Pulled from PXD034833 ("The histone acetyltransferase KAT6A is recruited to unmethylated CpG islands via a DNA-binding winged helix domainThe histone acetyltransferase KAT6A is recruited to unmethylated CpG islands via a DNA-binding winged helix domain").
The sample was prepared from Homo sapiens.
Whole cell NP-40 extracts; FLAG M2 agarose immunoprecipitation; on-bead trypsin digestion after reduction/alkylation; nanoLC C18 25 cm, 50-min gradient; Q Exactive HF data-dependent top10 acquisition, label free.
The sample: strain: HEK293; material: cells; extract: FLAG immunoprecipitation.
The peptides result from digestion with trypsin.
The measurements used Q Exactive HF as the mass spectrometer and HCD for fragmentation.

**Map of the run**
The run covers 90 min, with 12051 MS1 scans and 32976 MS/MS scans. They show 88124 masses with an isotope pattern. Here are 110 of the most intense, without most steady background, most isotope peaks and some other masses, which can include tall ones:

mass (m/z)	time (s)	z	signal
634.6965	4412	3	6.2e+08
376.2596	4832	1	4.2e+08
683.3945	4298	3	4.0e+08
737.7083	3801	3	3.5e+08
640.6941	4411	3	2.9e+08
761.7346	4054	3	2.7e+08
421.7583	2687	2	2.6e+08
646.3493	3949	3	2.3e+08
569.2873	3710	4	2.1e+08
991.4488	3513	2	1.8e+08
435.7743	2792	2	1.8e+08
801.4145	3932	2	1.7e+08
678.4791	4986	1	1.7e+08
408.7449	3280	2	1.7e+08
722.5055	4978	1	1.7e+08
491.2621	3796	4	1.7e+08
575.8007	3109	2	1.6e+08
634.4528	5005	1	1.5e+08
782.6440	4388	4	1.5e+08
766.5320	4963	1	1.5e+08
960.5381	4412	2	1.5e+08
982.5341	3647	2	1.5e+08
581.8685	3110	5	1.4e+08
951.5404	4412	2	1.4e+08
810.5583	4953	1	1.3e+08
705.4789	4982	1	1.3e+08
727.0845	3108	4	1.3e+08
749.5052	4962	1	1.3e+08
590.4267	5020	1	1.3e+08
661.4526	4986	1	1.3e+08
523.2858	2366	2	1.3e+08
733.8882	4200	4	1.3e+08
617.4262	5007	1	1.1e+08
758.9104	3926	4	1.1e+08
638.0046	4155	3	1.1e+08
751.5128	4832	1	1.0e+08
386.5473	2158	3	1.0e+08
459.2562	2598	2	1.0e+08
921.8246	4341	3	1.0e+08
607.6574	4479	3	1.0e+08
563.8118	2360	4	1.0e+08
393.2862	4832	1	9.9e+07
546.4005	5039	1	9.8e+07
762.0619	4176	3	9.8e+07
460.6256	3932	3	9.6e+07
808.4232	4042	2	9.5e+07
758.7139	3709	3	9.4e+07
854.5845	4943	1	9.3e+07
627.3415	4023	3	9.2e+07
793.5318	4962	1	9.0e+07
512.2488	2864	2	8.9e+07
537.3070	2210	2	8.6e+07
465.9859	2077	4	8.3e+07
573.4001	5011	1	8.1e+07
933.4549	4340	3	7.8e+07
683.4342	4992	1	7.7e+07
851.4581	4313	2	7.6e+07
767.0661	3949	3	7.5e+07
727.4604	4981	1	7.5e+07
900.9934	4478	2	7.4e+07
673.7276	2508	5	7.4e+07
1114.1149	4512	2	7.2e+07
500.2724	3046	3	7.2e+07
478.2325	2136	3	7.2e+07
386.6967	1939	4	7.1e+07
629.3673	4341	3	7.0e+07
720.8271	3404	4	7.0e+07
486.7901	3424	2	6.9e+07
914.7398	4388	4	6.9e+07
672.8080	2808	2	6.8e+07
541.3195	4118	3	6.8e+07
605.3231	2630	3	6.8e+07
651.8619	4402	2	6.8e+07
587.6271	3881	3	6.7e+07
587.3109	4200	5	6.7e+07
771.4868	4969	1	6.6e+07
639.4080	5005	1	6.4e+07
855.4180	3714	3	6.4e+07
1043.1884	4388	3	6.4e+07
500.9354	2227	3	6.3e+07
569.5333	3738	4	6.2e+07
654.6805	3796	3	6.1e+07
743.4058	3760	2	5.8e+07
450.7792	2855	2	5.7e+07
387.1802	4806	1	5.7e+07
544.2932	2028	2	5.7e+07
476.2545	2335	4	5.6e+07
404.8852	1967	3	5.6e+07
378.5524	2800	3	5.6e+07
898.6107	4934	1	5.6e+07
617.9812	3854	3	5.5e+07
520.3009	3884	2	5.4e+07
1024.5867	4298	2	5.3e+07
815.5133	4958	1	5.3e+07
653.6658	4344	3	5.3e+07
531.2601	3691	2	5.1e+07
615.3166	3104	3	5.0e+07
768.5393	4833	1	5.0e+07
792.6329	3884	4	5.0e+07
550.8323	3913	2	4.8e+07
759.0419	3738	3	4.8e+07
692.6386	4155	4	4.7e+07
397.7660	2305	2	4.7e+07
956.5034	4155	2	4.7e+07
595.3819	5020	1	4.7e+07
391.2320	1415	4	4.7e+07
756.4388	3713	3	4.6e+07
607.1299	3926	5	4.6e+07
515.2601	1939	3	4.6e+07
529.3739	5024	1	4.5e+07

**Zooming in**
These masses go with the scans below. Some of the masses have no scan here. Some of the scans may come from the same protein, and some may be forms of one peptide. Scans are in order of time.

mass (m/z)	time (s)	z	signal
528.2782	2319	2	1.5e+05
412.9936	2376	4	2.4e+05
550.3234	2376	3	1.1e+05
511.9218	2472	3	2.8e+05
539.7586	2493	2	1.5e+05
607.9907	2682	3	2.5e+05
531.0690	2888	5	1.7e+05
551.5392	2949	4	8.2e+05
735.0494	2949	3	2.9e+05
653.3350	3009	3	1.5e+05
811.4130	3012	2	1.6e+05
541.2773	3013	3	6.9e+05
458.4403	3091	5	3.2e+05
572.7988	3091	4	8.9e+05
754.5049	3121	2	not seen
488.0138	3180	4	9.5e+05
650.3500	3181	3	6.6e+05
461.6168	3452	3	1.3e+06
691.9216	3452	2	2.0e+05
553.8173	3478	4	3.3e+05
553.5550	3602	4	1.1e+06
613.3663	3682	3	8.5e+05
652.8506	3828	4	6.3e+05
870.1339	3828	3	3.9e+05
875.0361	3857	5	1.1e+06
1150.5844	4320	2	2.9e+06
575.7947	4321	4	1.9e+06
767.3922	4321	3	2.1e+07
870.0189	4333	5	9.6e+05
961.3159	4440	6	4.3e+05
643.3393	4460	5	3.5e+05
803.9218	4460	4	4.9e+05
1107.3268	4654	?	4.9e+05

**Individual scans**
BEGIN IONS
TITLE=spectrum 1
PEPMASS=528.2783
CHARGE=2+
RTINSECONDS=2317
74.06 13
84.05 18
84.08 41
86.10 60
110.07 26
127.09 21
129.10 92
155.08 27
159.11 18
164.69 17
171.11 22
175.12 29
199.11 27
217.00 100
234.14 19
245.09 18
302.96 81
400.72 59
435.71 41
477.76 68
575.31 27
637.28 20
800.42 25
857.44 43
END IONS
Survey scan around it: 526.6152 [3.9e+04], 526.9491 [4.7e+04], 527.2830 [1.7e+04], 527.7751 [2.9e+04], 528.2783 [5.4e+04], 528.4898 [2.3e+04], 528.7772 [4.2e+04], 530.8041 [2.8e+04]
Proposed peptide: no reliable match

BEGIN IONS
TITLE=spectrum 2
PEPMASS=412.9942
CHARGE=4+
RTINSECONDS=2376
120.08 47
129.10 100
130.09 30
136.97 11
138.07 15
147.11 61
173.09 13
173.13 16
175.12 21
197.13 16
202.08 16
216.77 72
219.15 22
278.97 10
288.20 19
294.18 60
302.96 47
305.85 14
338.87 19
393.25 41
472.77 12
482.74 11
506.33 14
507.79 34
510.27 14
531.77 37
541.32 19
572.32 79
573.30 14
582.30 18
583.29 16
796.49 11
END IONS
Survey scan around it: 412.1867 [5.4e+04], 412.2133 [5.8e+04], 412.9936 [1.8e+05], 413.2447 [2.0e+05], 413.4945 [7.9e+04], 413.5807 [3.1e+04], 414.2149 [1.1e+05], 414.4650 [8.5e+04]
Proposed peptide: AKHVKHELAEIVFK [90%]
Annotation: 129.10 -> y1-H2O | 572.32 -> b10(2+) | 147.11 -> y1 | 294.18 -> y2 | 120.08 -> imm F | 393.25 -> y3 | 507.79 -> b9(2+) | 130.09 -> y1-NH3 | 338.87 -> b9(3+) | 197.13 -> y3(2+) | 506.33 -> y4

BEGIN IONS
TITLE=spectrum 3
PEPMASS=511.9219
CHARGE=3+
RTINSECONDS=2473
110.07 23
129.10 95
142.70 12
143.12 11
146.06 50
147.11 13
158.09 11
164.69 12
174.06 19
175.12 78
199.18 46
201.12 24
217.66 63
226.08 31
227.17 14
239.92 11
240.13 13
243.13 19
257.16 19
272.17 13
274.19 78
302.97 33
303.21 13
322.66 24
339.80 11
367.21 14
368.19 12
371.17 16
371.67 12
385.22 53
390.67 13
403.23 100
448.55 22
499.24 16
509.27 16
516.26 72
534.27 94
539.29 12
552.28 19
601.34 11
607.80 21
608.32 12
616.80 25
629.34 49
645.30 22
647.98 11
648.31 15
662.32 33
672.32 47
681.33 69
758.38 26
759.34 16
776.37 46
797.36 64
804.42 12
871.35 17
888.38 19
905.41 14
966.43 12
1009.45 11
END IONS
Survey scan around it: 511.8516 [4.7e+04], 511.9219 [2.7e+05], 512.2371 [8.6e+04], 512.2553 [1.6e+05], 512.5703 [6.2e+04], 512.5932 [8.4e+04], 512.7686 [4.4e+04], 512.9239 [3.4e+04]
Proposed peptide: KQQMLENQMEVR [99%]
Annotation: 403.23 -> y3 | 534.27 -> y4 | 274.19 -> y2 | 175.12 -> y1 | 516.26 -> b4 | 385.22 -> b3 | 629.34 -> b5 | 776.37 -> y6 | 662.32 -> y5 | 758.38 -> b6 | 322.66 -> y5-H2O(2+) | 645.30 -> y5-NH3 | 257.16 -> b2 | 243.13 -> int LE | 888.38 -> y7-NH3 | 759.34 -> y6-NH3 | 499.24 -> b4-NH3 | 905.41 -> y7 | 367.21 -> b3-H2O | 240.13 -> b2-NH3 | 368.19 -> b3-NH3 | 601.34 -> a5 | 158.09 -> y1-NH3

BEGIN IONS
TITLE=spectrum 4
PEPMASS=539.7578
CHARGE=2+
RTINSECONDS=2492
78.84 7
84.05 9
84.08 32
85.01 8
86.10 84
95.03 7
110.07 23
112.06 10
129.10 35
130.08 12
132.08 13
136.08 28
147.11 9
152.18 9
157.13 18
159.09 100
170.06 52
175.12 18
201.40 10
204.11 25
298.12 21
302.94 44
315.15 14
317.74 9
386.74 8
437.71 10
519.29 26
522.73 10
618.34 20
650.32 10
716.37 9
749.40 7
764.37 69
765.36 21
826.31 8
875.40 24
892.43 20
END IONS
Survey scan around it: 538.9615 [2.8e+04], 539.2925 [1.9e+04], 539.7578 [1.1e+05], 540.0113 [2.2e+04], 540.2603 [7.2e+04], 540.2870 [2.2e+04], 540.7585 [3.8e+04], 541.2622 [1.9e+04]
Proposed peptide: WQNMGTSVR [99%]
Annotation: 159.09 -> imm W | 764.37 -> y7 | 519.29 -> y5 | 875.40 -> y8-NH3 | 298.12 -> b2-NH3 | 892.43 -> y8 | 175.12 -> y1 | 315.15 -> b2 | 437.71 -> y8-H2O(2+) | 650.32 -> y6 | 84.05 -> imm Q-NH3

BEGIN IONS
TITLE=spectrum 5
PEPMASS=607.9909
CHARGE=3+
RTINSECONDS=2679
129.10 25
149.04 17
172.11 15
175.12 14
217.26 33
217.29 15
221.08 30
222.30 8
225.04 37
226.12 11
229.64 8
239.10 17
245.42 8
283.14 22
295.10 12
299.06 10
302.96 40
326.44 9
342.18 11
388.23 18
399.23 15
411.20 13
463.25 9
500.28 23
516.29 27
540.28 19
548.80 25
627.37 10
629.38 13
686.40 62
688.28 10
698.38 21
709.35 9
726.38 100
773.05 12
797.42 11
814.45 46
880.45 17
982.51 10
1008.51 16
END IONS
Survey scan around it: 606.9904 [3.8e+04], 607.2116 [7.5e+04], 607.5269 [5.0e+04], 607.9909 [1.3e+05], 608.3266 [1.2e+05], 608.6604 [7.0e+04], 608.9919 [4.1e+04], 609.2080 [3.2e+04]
Proposed peptide: RLETPEPGQQGLQAAAR [99%]
Annotation: 726.38 -> b6 | 686.40 -> y7 | 814.45 -> y8 | 516.29 -> y5 | 548.80 -> y11(2+) | 500.28 -> b4 | 283.14 -> int PGQ | 698.38 -> a6 | 540.28 -> y11-NH3(2+) | 388.23 -> y4 | 880.45 -> b8 | 1008.51 -> b9 | 399.23 -> b3 | 175.12 -> y1 | 411.20 -> int PGQQ | 629.38 -> y6 | 797.42 -> y8-NH3 | 982.51 -> y10-NH3 | 709.35 -> b6-NH3

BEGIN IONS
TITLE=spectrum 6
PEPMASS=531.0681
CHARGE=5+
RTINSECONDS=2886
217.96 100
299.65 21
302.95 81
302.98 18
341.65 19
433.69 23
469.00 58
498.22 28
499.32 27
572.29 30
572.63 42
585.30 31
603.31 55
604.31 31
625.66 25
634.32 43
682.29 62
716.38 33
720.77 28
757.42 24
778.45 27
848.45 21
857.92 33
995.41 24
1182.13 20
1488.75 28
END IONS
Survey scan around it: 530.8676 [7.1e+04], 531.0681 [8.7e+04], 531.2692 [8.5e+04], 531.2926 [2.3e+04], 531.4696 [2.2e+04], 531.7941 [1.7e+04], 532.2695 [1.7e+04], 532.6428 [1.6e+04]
Proposed peptide: GTHDRDPSEKPPRLQWFEQQAK selected as M+1 [85%] or none of these [15%]
Annotation: 682.29 -> b6 | 603.31 -> y5 | 634.32 -> b16(3+) | 572.63 -> b15(3+) 13C | 857.92 -> b15(2+) | 585.30 -> y5-H2O | 572.29 -> b15(3+) | 498.22 -> b9(2+) | 995.41 -> b9 | 433.69 -> b8(2+) | 341.65 -> b6(2+)

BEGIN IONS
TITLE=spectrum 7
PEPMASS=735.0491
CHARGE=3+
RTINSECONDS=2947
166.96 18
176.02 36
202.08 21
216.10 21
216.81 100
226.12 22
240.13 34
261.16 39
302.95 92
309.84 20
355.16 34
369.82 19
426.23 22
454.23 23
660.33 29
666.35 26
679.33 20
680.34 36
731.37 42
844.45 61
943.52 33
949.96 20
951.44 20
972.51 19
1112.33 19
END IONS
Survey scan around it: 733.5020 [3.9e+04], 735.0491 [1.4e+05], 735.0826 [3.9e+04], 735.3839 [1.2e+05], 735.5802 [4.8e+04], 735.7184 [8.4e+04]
Proposed peptide: (-17.03)-QKDVKDGKYSQVLANGLDNK [90%]
Annotation: 844.45 -> y8 | 731.37 -> y7 | 261.16 -> y2 | 680.34 -> b12(2+) | 240.13 -> b2 | 355.16 -> b3 | 943.52 -> y9 | 660.33 -> y6 | 454.23 -> b4 | 426.23 -> a4 | 216.10 -> int SQ

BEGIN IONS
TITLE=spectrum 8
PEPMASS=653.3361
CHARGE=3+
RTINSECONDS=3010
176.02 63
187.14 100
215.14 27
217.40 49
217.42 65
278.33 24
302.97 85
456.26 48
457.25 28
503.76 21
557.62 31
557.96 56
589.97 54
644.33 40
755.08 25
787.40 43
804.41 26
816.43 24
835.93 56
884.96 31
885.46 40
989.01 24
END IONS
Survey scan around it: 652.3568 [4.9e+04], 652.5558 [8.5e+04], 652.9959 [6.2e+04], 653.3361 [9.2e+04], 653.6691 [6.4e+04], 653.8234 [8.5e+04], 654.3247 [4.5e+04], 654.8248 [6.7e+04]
Proposed peptide: no reliable match

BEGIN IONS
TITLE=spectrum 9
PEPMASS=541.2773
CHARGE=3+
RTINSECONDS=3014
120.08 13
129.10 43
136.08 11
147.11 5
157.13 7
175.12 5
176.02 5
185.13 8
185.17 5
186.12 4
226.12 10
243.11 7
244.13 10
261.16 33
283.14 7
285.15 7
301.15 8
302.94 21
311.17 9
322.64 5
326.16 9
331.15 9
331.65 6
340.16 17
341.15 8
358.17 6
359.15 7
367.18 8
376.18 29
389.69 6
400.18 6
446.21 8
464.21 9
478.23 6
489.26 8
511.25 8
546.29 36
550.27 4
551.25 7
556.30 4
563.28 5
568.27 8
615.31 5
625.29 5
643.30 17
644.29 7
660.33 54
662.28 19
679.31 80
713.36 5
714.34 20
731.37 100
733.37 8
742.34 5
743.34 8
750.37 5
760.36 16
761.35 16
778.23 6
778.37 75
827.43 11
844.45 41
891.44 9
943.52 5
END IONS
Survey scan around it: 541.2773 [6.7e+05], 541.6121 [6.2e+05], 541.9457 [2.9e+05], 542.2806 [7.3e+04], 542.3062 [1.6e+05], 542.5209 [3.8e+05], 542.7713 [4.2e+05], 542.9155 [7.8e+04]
Compared with scan 7, the neutral mass is about 581.32 Da lighter. Shared peaks include that scan's y2, y6, y7, y8 and y9. Shifted by that mass, divided by the ion's charge: that scan's b12(2+) to 389.69 (b7(2+) here).
Proposed peptide: DGKYSQVLANGLDNK [99%]
Annotation: 731.37 -> y7 | 679.31 -> b6 | 778.37 -> b7 | 660.33 -> y6 | 129.10 -> y1-H2O | 844.45 -> y8 | 546.29 -> y5 | 261.16 -> y2 | 376.18 -> y3 | 714.34 -> y7-NH3 | 662.28 -> b6-NH3 | 340.16 -> b6(2+) | 761.35 -> b7-NH3 | 760.36 -> b7-H2O | 136.08 -> imm Y | 827.43 -> y8-NH3 | 244.13 -> y2-NH3 | 464.21 -> b4 | 331.15 -> b6-H2O(2+) | 301.15 -> b3 | 185.13 -> int LA | 489.26 -> y4 | 157.13 -> int LA-CO | 359.15 -> y3-NH3 | 243.11 -> int ANG | 283.14 -> b3-H2O | 551.25 -> b5 | 285.15 -> int NGL | 389.69 -> b7(2+) | 478.23 -> int YSQV | 358.17 -> y3-H2O | 331.65 -> b6-NH3(2+) | 943.52 -> y9 | 713.36 -> y7-H2O | 147.11 -> y1 | 615.31 -> b12-NH3(2+) | 186.12 -> int GK

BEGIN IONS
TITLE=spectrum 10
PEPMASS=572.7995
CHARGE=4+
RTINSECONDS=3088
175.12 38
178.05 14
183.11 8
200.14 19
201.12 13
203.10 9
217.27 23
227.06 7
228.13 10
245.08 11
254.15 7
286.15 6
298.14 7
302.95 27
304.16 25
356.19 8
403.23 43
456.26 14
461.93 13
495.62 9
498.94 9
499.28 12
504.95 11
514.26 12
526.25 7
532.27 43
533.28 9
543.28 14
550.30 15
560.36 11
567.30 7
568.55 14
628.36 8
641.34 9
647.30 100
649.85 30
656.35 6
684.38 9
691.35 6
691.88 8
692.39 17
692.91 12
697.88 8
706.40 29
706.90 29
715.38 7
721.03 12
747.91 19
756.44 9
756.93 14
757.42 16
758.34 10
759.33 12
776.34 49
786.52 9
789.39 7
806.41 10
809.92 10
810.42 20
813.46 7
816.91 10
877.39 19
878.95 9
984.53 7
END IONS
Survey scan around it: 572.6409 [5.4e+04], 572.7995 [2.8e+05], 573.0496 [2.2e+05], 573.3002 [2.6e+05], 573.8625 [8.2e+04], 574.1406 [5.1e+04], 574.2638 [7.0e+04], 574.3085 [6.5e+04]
Proposed peptide: KADIDLTKRAGELTEDEVER [99%]
Annotation: 647.30 -> y5 | 776.34 -> y6 | 403.23 -> y3 | 532.27 -> y4 | 175.12 -> y1 | 649.85 -> b12(2+) | 706.90 -> b13(2+) 13C | 706.40 -> b13(2+) | 304.16 -> y2 | 877.39 -> y7 | 747.91 -> b14-H2O(2+) | 200.14 -> b2 | 757.42 -> b7 | 543.28 -> b5 | 568.55 -> prec-NH3(4+) | 756.93 -> b14(2+) | 514.26 -> y4-H2O | 504.95 -> b14(3+) | 245.08 -> int ED | 758.34 -> y6-H2O | 816.91 -> y14(2+) | 878.95 -> b16(2+) | 641.34 -> b12-NH3(2+) | 697.88 -> b13-NH3(2+) | 183.11 -> b2-NH3 | 298.14 -> b3-NH3 | 227.06 -> int ED-H2O | 526.25 -> b5-NH3 | 286.15 -> y2-H2O | 656.35 -> b6

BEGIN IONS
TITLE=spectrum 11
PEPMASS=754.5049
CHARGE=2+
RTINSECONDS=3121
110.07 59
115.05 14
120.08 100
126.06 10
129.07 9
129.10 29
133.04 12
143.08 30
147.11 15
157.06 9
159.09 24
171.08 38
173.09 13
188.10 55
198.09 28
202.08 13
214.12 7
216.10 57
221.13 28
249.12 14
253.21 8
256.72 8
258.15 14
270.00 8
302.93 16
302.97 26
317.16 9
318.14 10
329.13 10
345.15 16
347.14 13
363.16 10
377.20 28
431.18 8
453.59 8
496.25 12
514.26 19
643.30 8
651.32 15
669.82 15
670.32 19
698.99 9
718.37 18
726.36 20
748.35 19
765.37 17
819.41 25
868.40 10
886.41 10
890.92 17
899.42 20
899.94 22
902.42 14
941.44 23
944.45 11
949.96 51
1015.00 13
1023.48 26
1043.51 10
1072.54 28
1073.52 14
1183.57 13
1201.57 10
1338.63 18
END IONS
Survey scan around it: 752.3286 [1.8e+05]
Proposed peptide: unassigned

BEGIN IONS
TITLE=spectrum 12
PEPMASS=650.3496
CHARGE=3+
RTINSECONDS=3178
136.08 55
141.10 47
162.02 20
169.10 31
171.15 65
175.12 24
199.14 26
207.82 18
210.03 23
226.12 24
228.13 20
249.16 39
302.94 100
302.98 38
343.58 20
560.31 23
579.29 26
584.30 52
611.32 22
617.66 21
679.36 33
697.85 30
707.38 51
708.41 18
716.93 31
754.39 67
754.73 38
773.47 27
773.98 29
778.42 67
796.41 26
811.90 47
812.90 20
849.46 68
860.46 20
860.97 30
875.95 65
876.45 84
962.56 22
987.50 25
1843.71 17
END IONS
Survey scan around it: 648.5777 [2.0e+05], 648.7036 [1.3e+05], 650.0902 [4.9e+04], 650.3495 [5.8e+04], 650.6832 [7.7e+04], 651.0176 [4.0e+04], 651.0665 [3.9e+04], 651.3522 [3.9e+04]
Proposed peptide: VVKDLSSEELAAFQKER [99%]
Annotation: 876.45 -> y15(2+) 13C | 849.46 -> y7 | 754.39 -> y13(2+) | 778.42 -> y6 | 171.15 -> a2 | 875.95 -> y15(2+) | 584.30 -> y15(3+) | 707.38 -> y5 | 811.90 -> y14(2+) | 697.85 -> y12(2+) | 199.14 -> b2 | 987.50 -> b9 | 175.12 -> y1 | 560.31 -> y4

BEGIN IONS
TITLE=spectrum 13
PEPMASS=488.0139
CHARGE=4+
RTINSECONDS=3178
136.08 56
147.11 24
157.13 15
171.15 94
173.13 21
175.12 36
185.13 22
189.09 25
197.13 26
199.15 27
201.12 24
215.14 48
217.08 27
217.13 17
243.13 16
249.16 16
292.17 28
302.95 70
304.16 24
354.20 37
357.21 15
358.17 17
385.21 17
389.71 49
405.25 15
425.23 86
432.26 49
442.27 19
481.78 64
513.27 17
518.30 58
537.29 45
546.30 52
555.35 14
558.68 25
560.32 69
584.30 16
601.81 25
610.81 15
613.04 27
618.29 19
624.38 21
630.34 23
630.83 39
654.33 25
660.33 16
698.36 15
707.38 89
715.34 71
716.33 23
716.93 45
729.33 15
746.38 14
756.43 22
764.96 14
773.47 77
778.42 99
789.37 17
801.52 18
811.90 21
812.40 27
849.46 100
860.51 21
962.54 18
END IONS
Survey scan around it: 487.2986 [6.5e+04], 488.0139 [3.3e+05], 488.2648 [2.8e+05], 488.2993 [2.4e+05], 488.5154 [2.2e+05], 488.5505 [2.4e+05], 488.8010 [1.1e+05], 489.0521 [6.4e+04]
Same neutral mass as scan 12, in a different charge state and at about the same time. The peaks in common include scan 12's b2, y1, y4, y5, y6, y7, y14(2+) and y15(3+).
Proposed peptide: VVKDLSSEELAAFQKER [99%]
Annotation: 849.46 -> y7 | 778.42 -> y6 | 171.15 -> a2 | 707.38 -> y5 | 425.23 -> y7(2+) | 560.32 -> y4 | 481.78 -> y8(2+) | 546.30 -> y9(2+) | 389.71 -> y6(2+) | 432.26 -> y3 | 215.14 -> int EL-CO | 537.29 -> y9-H2O(2+) | 354.20 -> y5(2+) | 175.12 -> y1 | 217.08 -> int SE | 812.40 -> y14(2+) 13C | 199.15 -> b2 | 601.81 -> y10-H2O(2+) | 654.33 -> y11(2+) | 189.09 -> int SE-CO | 304.16 -> y2 | 201.12 -> int LS | 185.13 -> int LA | 811.90 -> y14(2+) | 173.13 -> int LS-CO | 624.38 -> b6-H2O | 442.27 -> b4 | 962.54 -> y8 | 385.21 -> int ELAA | 584.30 -> y15(3+) | 243.13 -> int EL | 157.13 -> int LA-CO | 357.21 -> int KDL | 610.81 -> y10(2+) | 555.35 -> b5

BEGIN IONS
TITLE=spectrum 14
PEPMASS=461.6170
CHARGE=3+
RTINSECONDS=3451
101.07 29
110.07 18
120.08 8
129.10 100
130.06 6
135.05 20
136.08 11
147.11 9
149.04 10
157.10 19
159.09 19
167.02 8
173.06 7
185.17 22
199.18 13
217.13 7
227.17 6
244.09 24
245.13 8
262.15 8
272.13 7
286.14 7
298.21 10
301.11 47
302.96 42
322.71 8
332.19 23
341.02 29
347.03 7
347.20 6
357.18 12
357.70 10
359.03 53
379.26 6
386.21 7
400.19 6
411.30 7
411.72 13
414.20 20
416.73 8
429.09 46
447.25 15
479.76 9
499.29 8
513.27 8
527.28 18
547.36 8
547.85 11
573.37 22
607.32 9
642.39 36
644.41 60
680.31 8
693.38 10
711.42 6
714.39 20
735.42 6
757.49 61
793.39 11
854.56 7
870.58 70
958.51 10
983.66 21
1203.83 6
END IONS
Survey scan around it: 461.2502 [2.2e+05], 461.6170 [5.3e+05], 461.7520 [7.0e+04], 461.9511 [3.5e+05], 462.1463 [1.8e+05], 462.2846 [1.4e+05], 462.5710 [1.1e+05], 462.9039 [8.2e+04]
Proposed peptide: VGDQILLAIKGQK [99%]
Annotation: 129.10 -> a2 | 870.58 -> y8 | 757.49 -> y7 | 644.41 -> y6 | 301.11 -> int GDQ | 642.39 -> y12(2+) | 101.07 -> imm Q | 244.09 -> int DQ | 332.19 -> y3 | 573.37 -> y5 | 983.66 -> y9 | 414.20 -> int GDQI | 157.10 -> b2 | 199.18 -> int IL-CO | 357.18 -> int DQI | 547.85 -> y10-NH3(2+) | 298.21 -> int LLA | 147.11 -> y1 | 322.71 -> y6(2+) | 513.27 -> b5 | 272.13 -> b3 | 173.06 -> int GD | 411.30 -> int ILLA | 227.17 -> int IL | 400.19 -> b4 | 379.26 -> y7(2+)

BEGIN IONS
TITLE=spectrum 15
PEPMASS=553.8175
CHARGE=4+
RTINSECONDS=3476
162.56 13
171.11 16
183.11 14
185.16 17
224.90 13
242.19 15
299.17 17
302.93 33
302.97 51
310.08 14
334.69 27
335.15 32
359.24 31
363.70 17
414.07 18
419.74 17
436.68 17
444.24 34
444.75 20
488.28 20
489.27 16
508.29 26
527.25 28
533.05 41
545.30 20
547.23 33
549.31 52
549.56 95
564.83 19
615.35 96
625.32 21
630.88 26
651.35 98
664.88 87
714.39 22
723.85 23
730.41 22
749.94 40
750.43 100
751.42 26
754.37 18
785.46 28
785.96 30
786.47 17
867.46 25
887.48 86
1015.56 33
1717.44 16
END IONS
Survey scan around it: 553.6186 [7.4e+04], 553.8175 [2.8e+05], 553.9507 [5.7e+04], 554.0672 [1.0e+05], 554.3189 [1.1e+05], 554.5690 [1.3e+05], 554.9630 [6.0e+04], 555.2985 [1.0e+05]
Proposed peptide: QTGKEVAGLVTLKHVYEIAR [99%]
Annotation: 651.35 -> y5 | 615.35 -> y10(2+) | 549.56 -> prec-NH3(4+) | 664.88 -> y11(2+) | 887.48 -> y7 | 549.31 -> prec-H2O(4+) | 749.94 -> y13(2+) | 444.24 -> y7(2+) | 1015.56 -> y8 | 359.24 -> y3 | 785.96 -> y14(2+) 13C | 527.25 -> b5-NH3 | 785.46 -> y14(2+) | 508.29 -> y8(2+) | 867.46 -> b9-NH3 | 625.32 -> b6-H2O | 488.28 -> y4 | 564.83 -> y9(2+) | 754.37 -> b8-NH3 | 171.11 -> int VA | 242.19 -> int LK

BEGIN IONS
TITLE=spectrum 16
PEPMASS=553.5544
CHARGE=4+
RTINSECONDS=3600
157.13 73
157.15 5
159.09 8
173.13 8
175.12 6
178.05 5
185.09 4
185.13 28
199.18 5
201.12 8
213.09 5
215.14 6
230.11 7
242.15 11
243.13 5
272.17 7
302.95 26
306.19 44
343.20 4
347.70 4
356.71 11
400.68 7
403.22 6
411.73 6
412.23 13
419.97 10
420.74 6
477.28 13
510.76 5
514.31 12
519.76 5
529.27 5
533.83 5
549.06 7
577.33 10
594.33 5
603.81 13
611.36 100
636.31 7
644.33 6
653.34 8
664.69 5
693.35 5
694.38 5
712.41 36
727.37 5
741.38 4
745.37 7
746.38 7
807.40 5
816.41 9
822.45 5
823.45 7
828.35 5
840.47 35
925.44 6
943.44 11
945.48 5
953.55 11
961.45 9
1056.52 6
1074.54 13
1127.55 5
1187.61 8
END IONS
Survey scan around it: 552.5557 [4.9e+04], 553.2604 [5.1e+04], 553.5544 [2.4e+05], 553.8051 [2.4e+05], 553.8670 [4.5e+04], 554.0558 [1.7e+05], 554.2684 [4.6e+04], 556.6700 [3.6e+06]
Proposed peptide: ALETSKADLESLLQTPGGKPR [98%]
Annotation: 611.36 -> y6 | 157.13 -> a2 | 306.19 -> y6(2+) | 712.41 -> y7 | 840.47 -> y8 | 185.13 -> b2 | 477.28 -> y9(2+) | 412.23 -> y8-NH3(2+) | 514.31 -> y5 | 953.55 -> y9 | 356.71 -> y7(2+) | 242.15 -> int LQ | 577.33 -> y11(2+) | 816.41 -> b8 | 201.12 -> int SL | 173.13 -> int SL-CO | 823.45 -> y8-NH3 | 272.17 -> y2 | 230.11 -> int QT | 549.06 -> prec-H2O(4+) | 215.14 -> int LE-CO | 175.12 -> y1 | 420.74 -> y8(2+) | 411.73 -> y8-H2O(2+) | 1127.55 -> b11-H2O | 243.13 -> int LE | 347.70 -> y7-H2O(2+) | 343.20 -> int LQT

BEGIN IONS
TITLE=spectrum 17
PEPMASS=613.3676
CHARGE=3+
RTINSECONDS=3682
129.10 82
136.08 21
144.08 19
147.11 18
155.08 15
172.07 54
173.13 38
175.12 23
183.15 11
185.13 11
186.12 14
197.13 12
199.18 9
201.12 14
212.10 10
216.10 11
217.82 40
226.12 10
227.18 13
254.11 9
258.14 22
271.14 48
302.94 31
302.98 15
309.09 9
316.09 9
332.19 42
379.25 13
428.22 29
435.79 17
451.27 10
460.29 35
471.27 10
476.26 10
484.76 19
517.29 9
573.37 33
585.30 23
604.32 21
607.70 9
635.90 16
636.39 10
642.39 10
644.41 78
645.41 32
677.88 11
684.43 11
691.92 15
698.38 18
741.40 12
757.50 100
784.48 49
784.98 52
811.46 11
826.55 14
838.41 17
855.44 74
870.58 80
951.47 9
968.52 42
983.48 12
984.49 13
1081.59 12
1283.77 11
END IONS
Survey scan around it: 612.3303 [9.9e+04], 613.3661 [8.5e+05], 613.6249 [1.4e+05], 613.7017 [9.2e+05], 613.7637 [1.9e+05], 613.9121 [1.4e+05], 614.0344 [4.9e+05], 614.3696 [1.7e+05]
Compared with scan 14, this peptide measures about 455.25 Da heavier. Recurring here: scan 14's y1, y3, y5, y6, y7, y7(2+), y8 and y12(2+). Moved by the same mass: that scan's b4 to 855.44 (b9 here), b5 to 968.52 (b10 here).
Proposed peptide: NGVGKVGDQILLAIKGQK [99%]
Annotation: 757.50 -> y7 | 129.10 -> y1-H2O | 870.58 -> y8 | 644.41 -> y6 | 855.44 -> b9 | 172.07 -> b2 | 784.98 -> y15(2+) 13C | 784.48 -> y15(2+) | 271.14 -> b3 | 968.52 -> b10 | 332.19 -> y3 | 460.29 -> y4 | 573.37 -> y5 | 428.22 -> b9(2+) | 258.14 -> y2-NH3 | 144.08 -> a2 | 484.76 -> b10(2+) | 147.11 -> y1 | 435.79 -> y8(2+) | 838.41 -> b9-NH3 | 691.92 -> y13(2+) | 186.12 -> int GK | 379.25 -> y7(2+) | 227.18 -> int IL | 1081.59 -> b11 | 1283.77 -> y12 | 185.13 -> int LA | 642.39 -> y12(2+) | 476.26 -> b10-NH3(2+) | 254.11 -> b3-NH3 | 951.47 -> b10-NH3 | 199.18 -> int IL-CO | 607.70 -> prec-NH3(3+)

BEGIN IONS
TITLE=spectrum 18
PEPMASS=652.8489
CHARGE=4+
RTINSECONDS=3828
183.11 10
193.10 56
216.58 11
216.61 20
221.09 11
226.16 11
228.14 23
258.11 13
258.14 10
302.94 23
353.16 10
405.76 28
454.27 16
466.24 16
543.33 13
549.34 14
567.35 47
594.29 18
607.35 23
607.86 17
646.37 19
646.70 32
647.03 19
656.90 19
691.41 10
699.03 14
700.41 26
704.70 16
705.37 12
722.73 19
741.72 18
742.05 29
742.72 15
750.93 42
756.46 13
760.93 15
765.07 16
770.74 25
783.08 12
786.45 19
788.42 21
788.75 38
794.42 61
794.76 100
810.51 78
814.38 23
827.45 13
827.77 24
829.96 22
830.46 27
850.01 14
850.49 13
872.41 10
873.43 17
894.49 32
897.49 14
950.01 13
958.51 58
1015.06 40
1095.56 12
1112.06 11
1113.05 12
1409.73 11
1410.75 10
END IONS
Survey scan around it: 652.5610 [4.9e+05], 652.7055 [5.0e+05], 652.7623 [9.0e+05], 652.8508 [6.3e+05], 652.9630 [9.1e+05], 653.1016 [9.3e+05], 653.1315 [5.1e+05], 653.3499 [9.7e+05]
Proposed peptide: GAVASGHLQESATSVQTALLNRLER [99%]
Annotation: 794.76 -> y22(3+) 13C | 794.42 -> y22(3+) | 958.51 -> y17(2+) | 750.93 -> y13(2+) | 1015.06 -> y18(2+) | 894.49 -> y16(2+) | 830.46 -> y15(2+) 13C | 700.41 -> y12(2+) | 770.74 -> y21(3+) | 228.14 -> b3 | 607.35 -> y10(2+) | 829.96 -> y15(2+) | 656.90 -> y11(2+) | 722.73 -> y19(3+) | 786.45 -> y14(2+) | 827.45 -> y23(3+) | 543.33 -> y9(2+) | 950.01 -> y17-NH3(2+) | 691.41 -> y12-H2O(2+) | 258.14 -> int VAS | 353.16 -> int ASGH

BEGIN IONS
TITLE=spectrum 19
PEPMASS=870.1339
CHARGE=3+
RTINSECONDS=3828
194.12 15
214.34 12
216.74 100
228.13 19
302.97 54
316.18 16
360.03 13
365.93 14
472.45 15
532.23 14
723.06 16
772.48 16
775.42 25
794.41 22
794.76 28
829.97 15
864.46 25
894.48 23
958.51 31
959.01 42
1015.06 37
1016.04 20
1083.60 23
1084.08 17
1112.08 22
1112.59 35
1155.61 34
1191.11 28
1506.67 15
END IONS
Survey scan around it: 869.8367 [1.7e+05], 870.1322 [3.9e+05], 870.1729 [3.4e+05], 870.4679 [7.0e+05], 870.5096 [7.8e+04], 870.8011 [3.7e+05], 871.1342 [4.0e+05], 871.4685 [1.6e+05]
The same neutral mass as scan 18, at another charge and at about the same time. Shared peaks include that scan's b3, y15(2+), y16(2+), y17(2+) and y18(2+).
Proposed peptide: GAVASGHLQESATSVQTALLNRLER [90%]
Annotation: 959.01 -> y17(2+) 13C | 1015.06 -> y18(2+) | 1112.59 -> y20(2+) 13C | 1155.61 -> y21(2+) | 958.51 -> y17(2+) | 1191.11 -> y22(2+) | 864.46 -> prec-NH3(3+) | 1083.60 -> y19(2+) | 894.48 -> y16(2+) | 1112.08 -> y20(2+) | 228.13 -> b3 | 829.97 -> y15(2+)

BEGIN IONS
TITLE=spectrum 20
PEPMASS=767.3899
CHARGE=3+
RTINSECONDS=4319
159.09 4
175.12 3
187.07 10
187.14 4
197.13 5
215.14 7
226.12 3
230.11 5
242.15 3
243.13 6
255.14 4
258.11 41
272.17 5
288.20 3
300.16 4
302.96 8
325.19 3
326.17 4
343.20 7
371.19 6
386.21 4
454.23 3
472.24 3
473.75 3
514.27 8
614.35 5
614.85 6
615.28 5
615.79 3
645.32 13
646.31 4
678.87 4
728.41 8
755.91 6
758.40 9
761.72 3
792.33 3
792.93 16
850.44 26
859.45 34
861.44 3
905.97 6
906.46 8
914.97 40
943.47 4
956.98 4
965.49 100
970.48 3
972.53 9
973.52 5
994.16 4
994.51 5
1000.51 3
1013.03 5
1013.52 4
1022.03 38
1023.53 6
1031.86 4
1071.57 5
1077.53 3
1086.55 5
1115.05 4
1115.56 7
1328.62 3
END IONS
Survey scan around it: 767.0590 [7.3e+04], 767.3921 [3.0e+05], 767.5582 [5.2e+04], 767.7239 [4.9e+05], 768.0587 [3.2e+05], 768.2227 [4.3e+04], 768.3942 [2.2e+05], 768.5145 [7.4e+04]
Proposed peptide: AGELTEDEVERVITIMQNPR [99%]
Annotation: 965.49 -> y16(2+) | 258.11 -> b3 | 914.97 -> y15(2+) | 1022.03 -> y17(2+) | 859.45 -> y7 | 850.44 -> y14(2+) | 792.93 -> y13(2+) | 645.32 -> y5 | 187.07 -> int GE | 758.40 -> y6 | 972.53 -> y8 | 728.41 -> y12(2+) | 514.27 -> y4 | 906.46 -> y15-NH3(2+) | 215.14 -> int LT | 1115.56 -> y19(2+) 13C | 343.20 -> a4 | 371.19 -> b4 | 243.13 -> int EL | 905.97 -> y15-H2O(2+) | 197.13 -> int LT-H2O | 1013.03 -> y17-H2O(2+) | 230.11 -> a3 | 272.17 -> y2 | 1086.55 -> y18(2+) | 187.14 -> int LT-CO | 300.16 -> int GEL | 255.14 -> y2-NH3 | 1013.52 -> y17-NH3(2+) | 956.98 -> y16-NH3(2+) | 678.87 -> y11(2+) | 1115.05 -> y19(2+) | 386.21 -> y3 | 472.24 -> b5 | 1328.62 -> b12 | 175.12 -> y1 | 454.23 -> b5-H2O | 761.72 -> prec-NH3(3+)

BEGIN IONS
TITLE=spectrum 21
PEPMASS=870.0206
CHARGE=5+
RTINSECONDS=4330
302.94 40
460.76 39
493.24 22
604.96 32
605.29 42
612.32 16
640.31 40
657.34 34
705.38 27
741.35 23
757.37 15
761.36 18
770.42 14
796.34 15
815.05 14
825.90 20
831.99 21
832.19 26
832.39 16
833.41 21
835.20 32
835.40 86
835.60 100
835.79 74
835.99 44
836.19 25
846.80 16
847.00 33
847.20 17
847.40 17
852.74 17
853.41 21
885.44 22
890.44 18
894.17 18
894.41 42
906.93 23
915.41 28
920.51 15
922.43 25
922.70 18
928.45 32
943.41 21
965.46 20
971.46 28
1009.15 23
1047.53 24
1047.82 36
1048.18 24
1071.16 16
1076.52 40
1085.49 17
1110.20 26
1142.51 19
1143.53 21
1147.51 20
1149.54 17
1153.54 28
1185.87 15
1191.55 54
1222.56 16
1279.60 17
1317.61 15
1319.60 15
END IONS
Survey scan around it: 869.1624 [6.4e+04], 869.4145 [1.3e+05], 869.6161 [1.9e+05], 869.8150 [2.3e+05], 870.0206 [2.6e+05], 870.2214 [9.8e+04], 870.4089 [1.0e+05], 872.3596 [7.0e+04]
Proposed peptide: LLSTDAEAVSTRWEIIAEDETKEAEN(+0.98)QGLDISSPGMSGHR selected as M+2 [30%] or LLSTDAEAVSTRWEIIAEDETKEAENQGLDISSPGMSGHR selected as M+3 [25%] or LLSTDAEAVSTRWEIIAEDETKEAENQ(+0.98)GLDISSPGMSGHR selected as M+2 [5%] or none of these [40%]
A deamidated peptide is hard to tell from a heavier isotope of the unmodified one.
Annotation for the first candidate: 847.00 -> y39(5+) | 915.41 -> y9 | 741.35 -> y7 | 1143.53 -> y11 | 943.41 -> y18(2+) | 847.40 -> y39(5+) 13C2 | 847.20 -> y39(5+) 13C

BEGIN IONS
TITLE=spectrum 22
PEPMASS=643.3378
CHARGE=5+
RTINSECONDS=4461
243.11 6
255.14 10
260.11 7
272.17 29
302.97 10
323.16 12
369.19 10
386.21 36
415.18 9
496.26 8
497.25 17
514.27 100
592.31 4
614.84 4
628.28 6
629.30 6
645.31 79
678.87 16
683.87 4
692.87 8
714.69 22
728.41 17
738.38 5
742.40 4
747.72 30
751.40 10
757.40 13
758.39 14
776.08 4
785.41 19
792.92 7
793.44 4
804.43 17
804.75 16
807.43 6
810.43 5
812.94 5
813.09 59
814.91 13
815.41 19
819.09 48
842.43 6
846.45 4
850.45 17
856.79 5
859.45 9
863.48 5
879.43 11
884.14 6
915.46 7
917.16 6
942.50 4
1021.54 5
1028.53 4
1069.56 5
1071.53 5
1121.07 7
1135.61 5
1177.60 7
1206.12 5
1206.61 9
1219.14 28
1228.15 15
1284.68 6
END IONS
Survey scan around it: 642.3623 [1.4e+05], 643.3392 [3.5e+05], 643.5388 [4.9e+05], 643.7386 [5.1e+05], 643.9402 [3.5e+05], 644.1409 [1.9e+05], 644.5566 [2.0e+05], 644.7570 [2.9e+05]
Compared with scan 20, the neutral mass is about 912.50 Da heavier. Shared peaks include that scan's y4, y5, y6, y7, y11(2+), y12(2+), y13(2+) and y14(2+).
Proposed peptide: ADIDLTKRAGELTEDEVERVITIMQNPR [99%]
Annotation: 514.27 -> y4 | 645.31 -> y5 | 819.09 -> b22(3+) | 386.21 -> y3 | 747.72 -> b20(3+) | 272.17 -> y2 | 1219.14 -> b22-H2O(2+) | 714.69 -> b19(3+) | 815.41 -> b15(2+) 13C | 785.41 -> b21(3+) | 497.25 -> y4-NH3 | 728.41 -> y12(2+) | 850.45 -> y14(2+) | 678.87 -> y11(2+) | 758.39 -> y6 | 814.91 -> b15(2+) | 757.40 -> b7 | 323.16 -> y5(2+) | 879.43 -> b16(2+) | 255.14 -> y2-NH3 | 369.19 -> y3-NH3 | 415.18 -> b4 | 859.45 -> y7 | 692.87 -> b13(2+) | 496.26 -> y4-H2O | 1177.60 -> b21(2+) | 260.11 -> int MQ | 792.92 -> y13(2+) | 1121.07 -> b20(2+) | 243.11 -> int QN | 1284.68 -> b23(2+) | 856.79 -> b23(3+) | 1071.53 -> b19(2+) | 683.87 -> b13-H2O(2+)

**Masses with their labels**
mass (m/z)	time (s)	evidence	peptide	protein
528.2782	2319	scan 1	unlabelled	-
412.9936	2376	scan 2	AKHVKHELAEIVFK	MRPS17
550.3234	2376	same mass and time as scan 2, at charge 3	AKHVKHELAEIVFK	MRPS17
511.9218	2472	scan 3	KQQMLENQMEVR	SPTBN1
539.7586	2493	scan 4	WQNMGTSVR	PIMREG
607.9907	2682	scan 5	RLETPEPGQQGLQAAAR	PIMREG
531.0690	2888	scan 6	GTHDRDPSEKPPRLQWFEQQAK selected as M+1	ZNF622
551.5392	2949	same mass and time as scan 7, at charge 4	(-17.03)-QKDVKDGKYSQVLANGLDNK	RPS18
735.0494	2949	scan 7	(-17.03)-QKDVKDGKYSQVLANGLDNK	RPS18
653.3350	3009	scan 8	unlabelled	-
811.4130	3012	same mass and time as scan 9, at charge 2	DGKYSQVLANGLDNK	RPS18
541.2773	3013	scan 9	DGKYSQVLANGLDNK	RPS18
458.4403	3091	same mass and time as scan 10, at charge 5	KADIDLTKRAGELTEDEVER	RPS18
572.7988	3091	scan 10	KADIDLTKRAGELTEDEVER	RPS18
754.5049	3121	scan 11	unlabelled	-
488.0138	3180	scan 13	VVKDLSSEELAAFQKER	MRPL11
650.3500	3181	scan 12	VVKDLSSEELAAFQKER	MRPL11
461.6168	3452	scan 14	VGDQILLAIKGQK	MRPL14
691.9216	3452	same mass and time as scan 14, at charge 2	VGDQILLAIKGQK	MRPL14
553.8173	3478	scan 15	QTGKEVAGLVTLKHVYEIAR	MRPL11
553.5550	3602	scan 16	ALETSKADLESLLQTPGGKPR	NCAPG2
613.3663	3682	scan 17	NGVGKVGDQILLAIKGQK	MRPL14
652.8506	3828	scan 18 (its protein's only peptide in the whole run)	GAVASGHLQESATSVQTALLNRLER	AFTPH (rests on one peptide)
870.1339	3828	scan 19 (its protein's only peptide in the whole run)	GAVASGHLQESATSVQTALLNRLER	AFTPH (rests on one peptide)
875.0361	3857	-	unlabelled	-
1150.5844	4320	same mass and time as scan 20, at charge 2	AGELTEDEVERVITIMQNPR	RPS18
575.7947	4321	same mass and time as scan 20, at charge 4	AGELTEDEVERVITIMQNPR	RPS18
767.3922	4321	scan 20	AGELTEDEVERVITIMQNPR	RPS18
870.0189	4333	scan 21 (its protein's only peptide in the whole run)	LLSTDAEAVSTRWEIIAEDETKEAEN(+0.98)QGLDISSPGMSGHR selected as M+2 (only a guess)	TAF7, if the peptide is right (rests on one peptide)
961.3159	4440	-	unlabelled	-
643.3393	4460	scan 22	ADIDLTKRAGELTEDEVERVITIMQNPR	RPS18
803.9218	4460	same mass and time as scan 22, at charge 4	ADIDLTKRAGELTEDEVERVITIMQNPR	RPS18
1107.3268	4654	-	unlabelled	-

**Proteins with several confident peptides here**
- Scans 4 and 5: 2 peptides of Protein PIMREG (PIMREG, Q9BSJ6). These scans cover residues 5-13 and 71-87 of its 248 residues.
- Scans 7, 9, 10, 20 and 22: 5 peptides of Small ribosomal subunit protein uS13 (RPS18, P62269). These scans cover residues 47-75 and 87-106 of its 152 residues.
- Scans 12, 13 and 15: 2 peptides of Large ribosomal subunit protein uL11m (MRPL11, Q9Y3B7). These scans cover residues 103-122 and 155-171 of its 192 residues.
- Scans 14 and 17: 2 peptides of Large ribosomal subunit protein uL14m (MRPL14, Q6P1L8). These scans cover residues 64-81 of its 145 residues.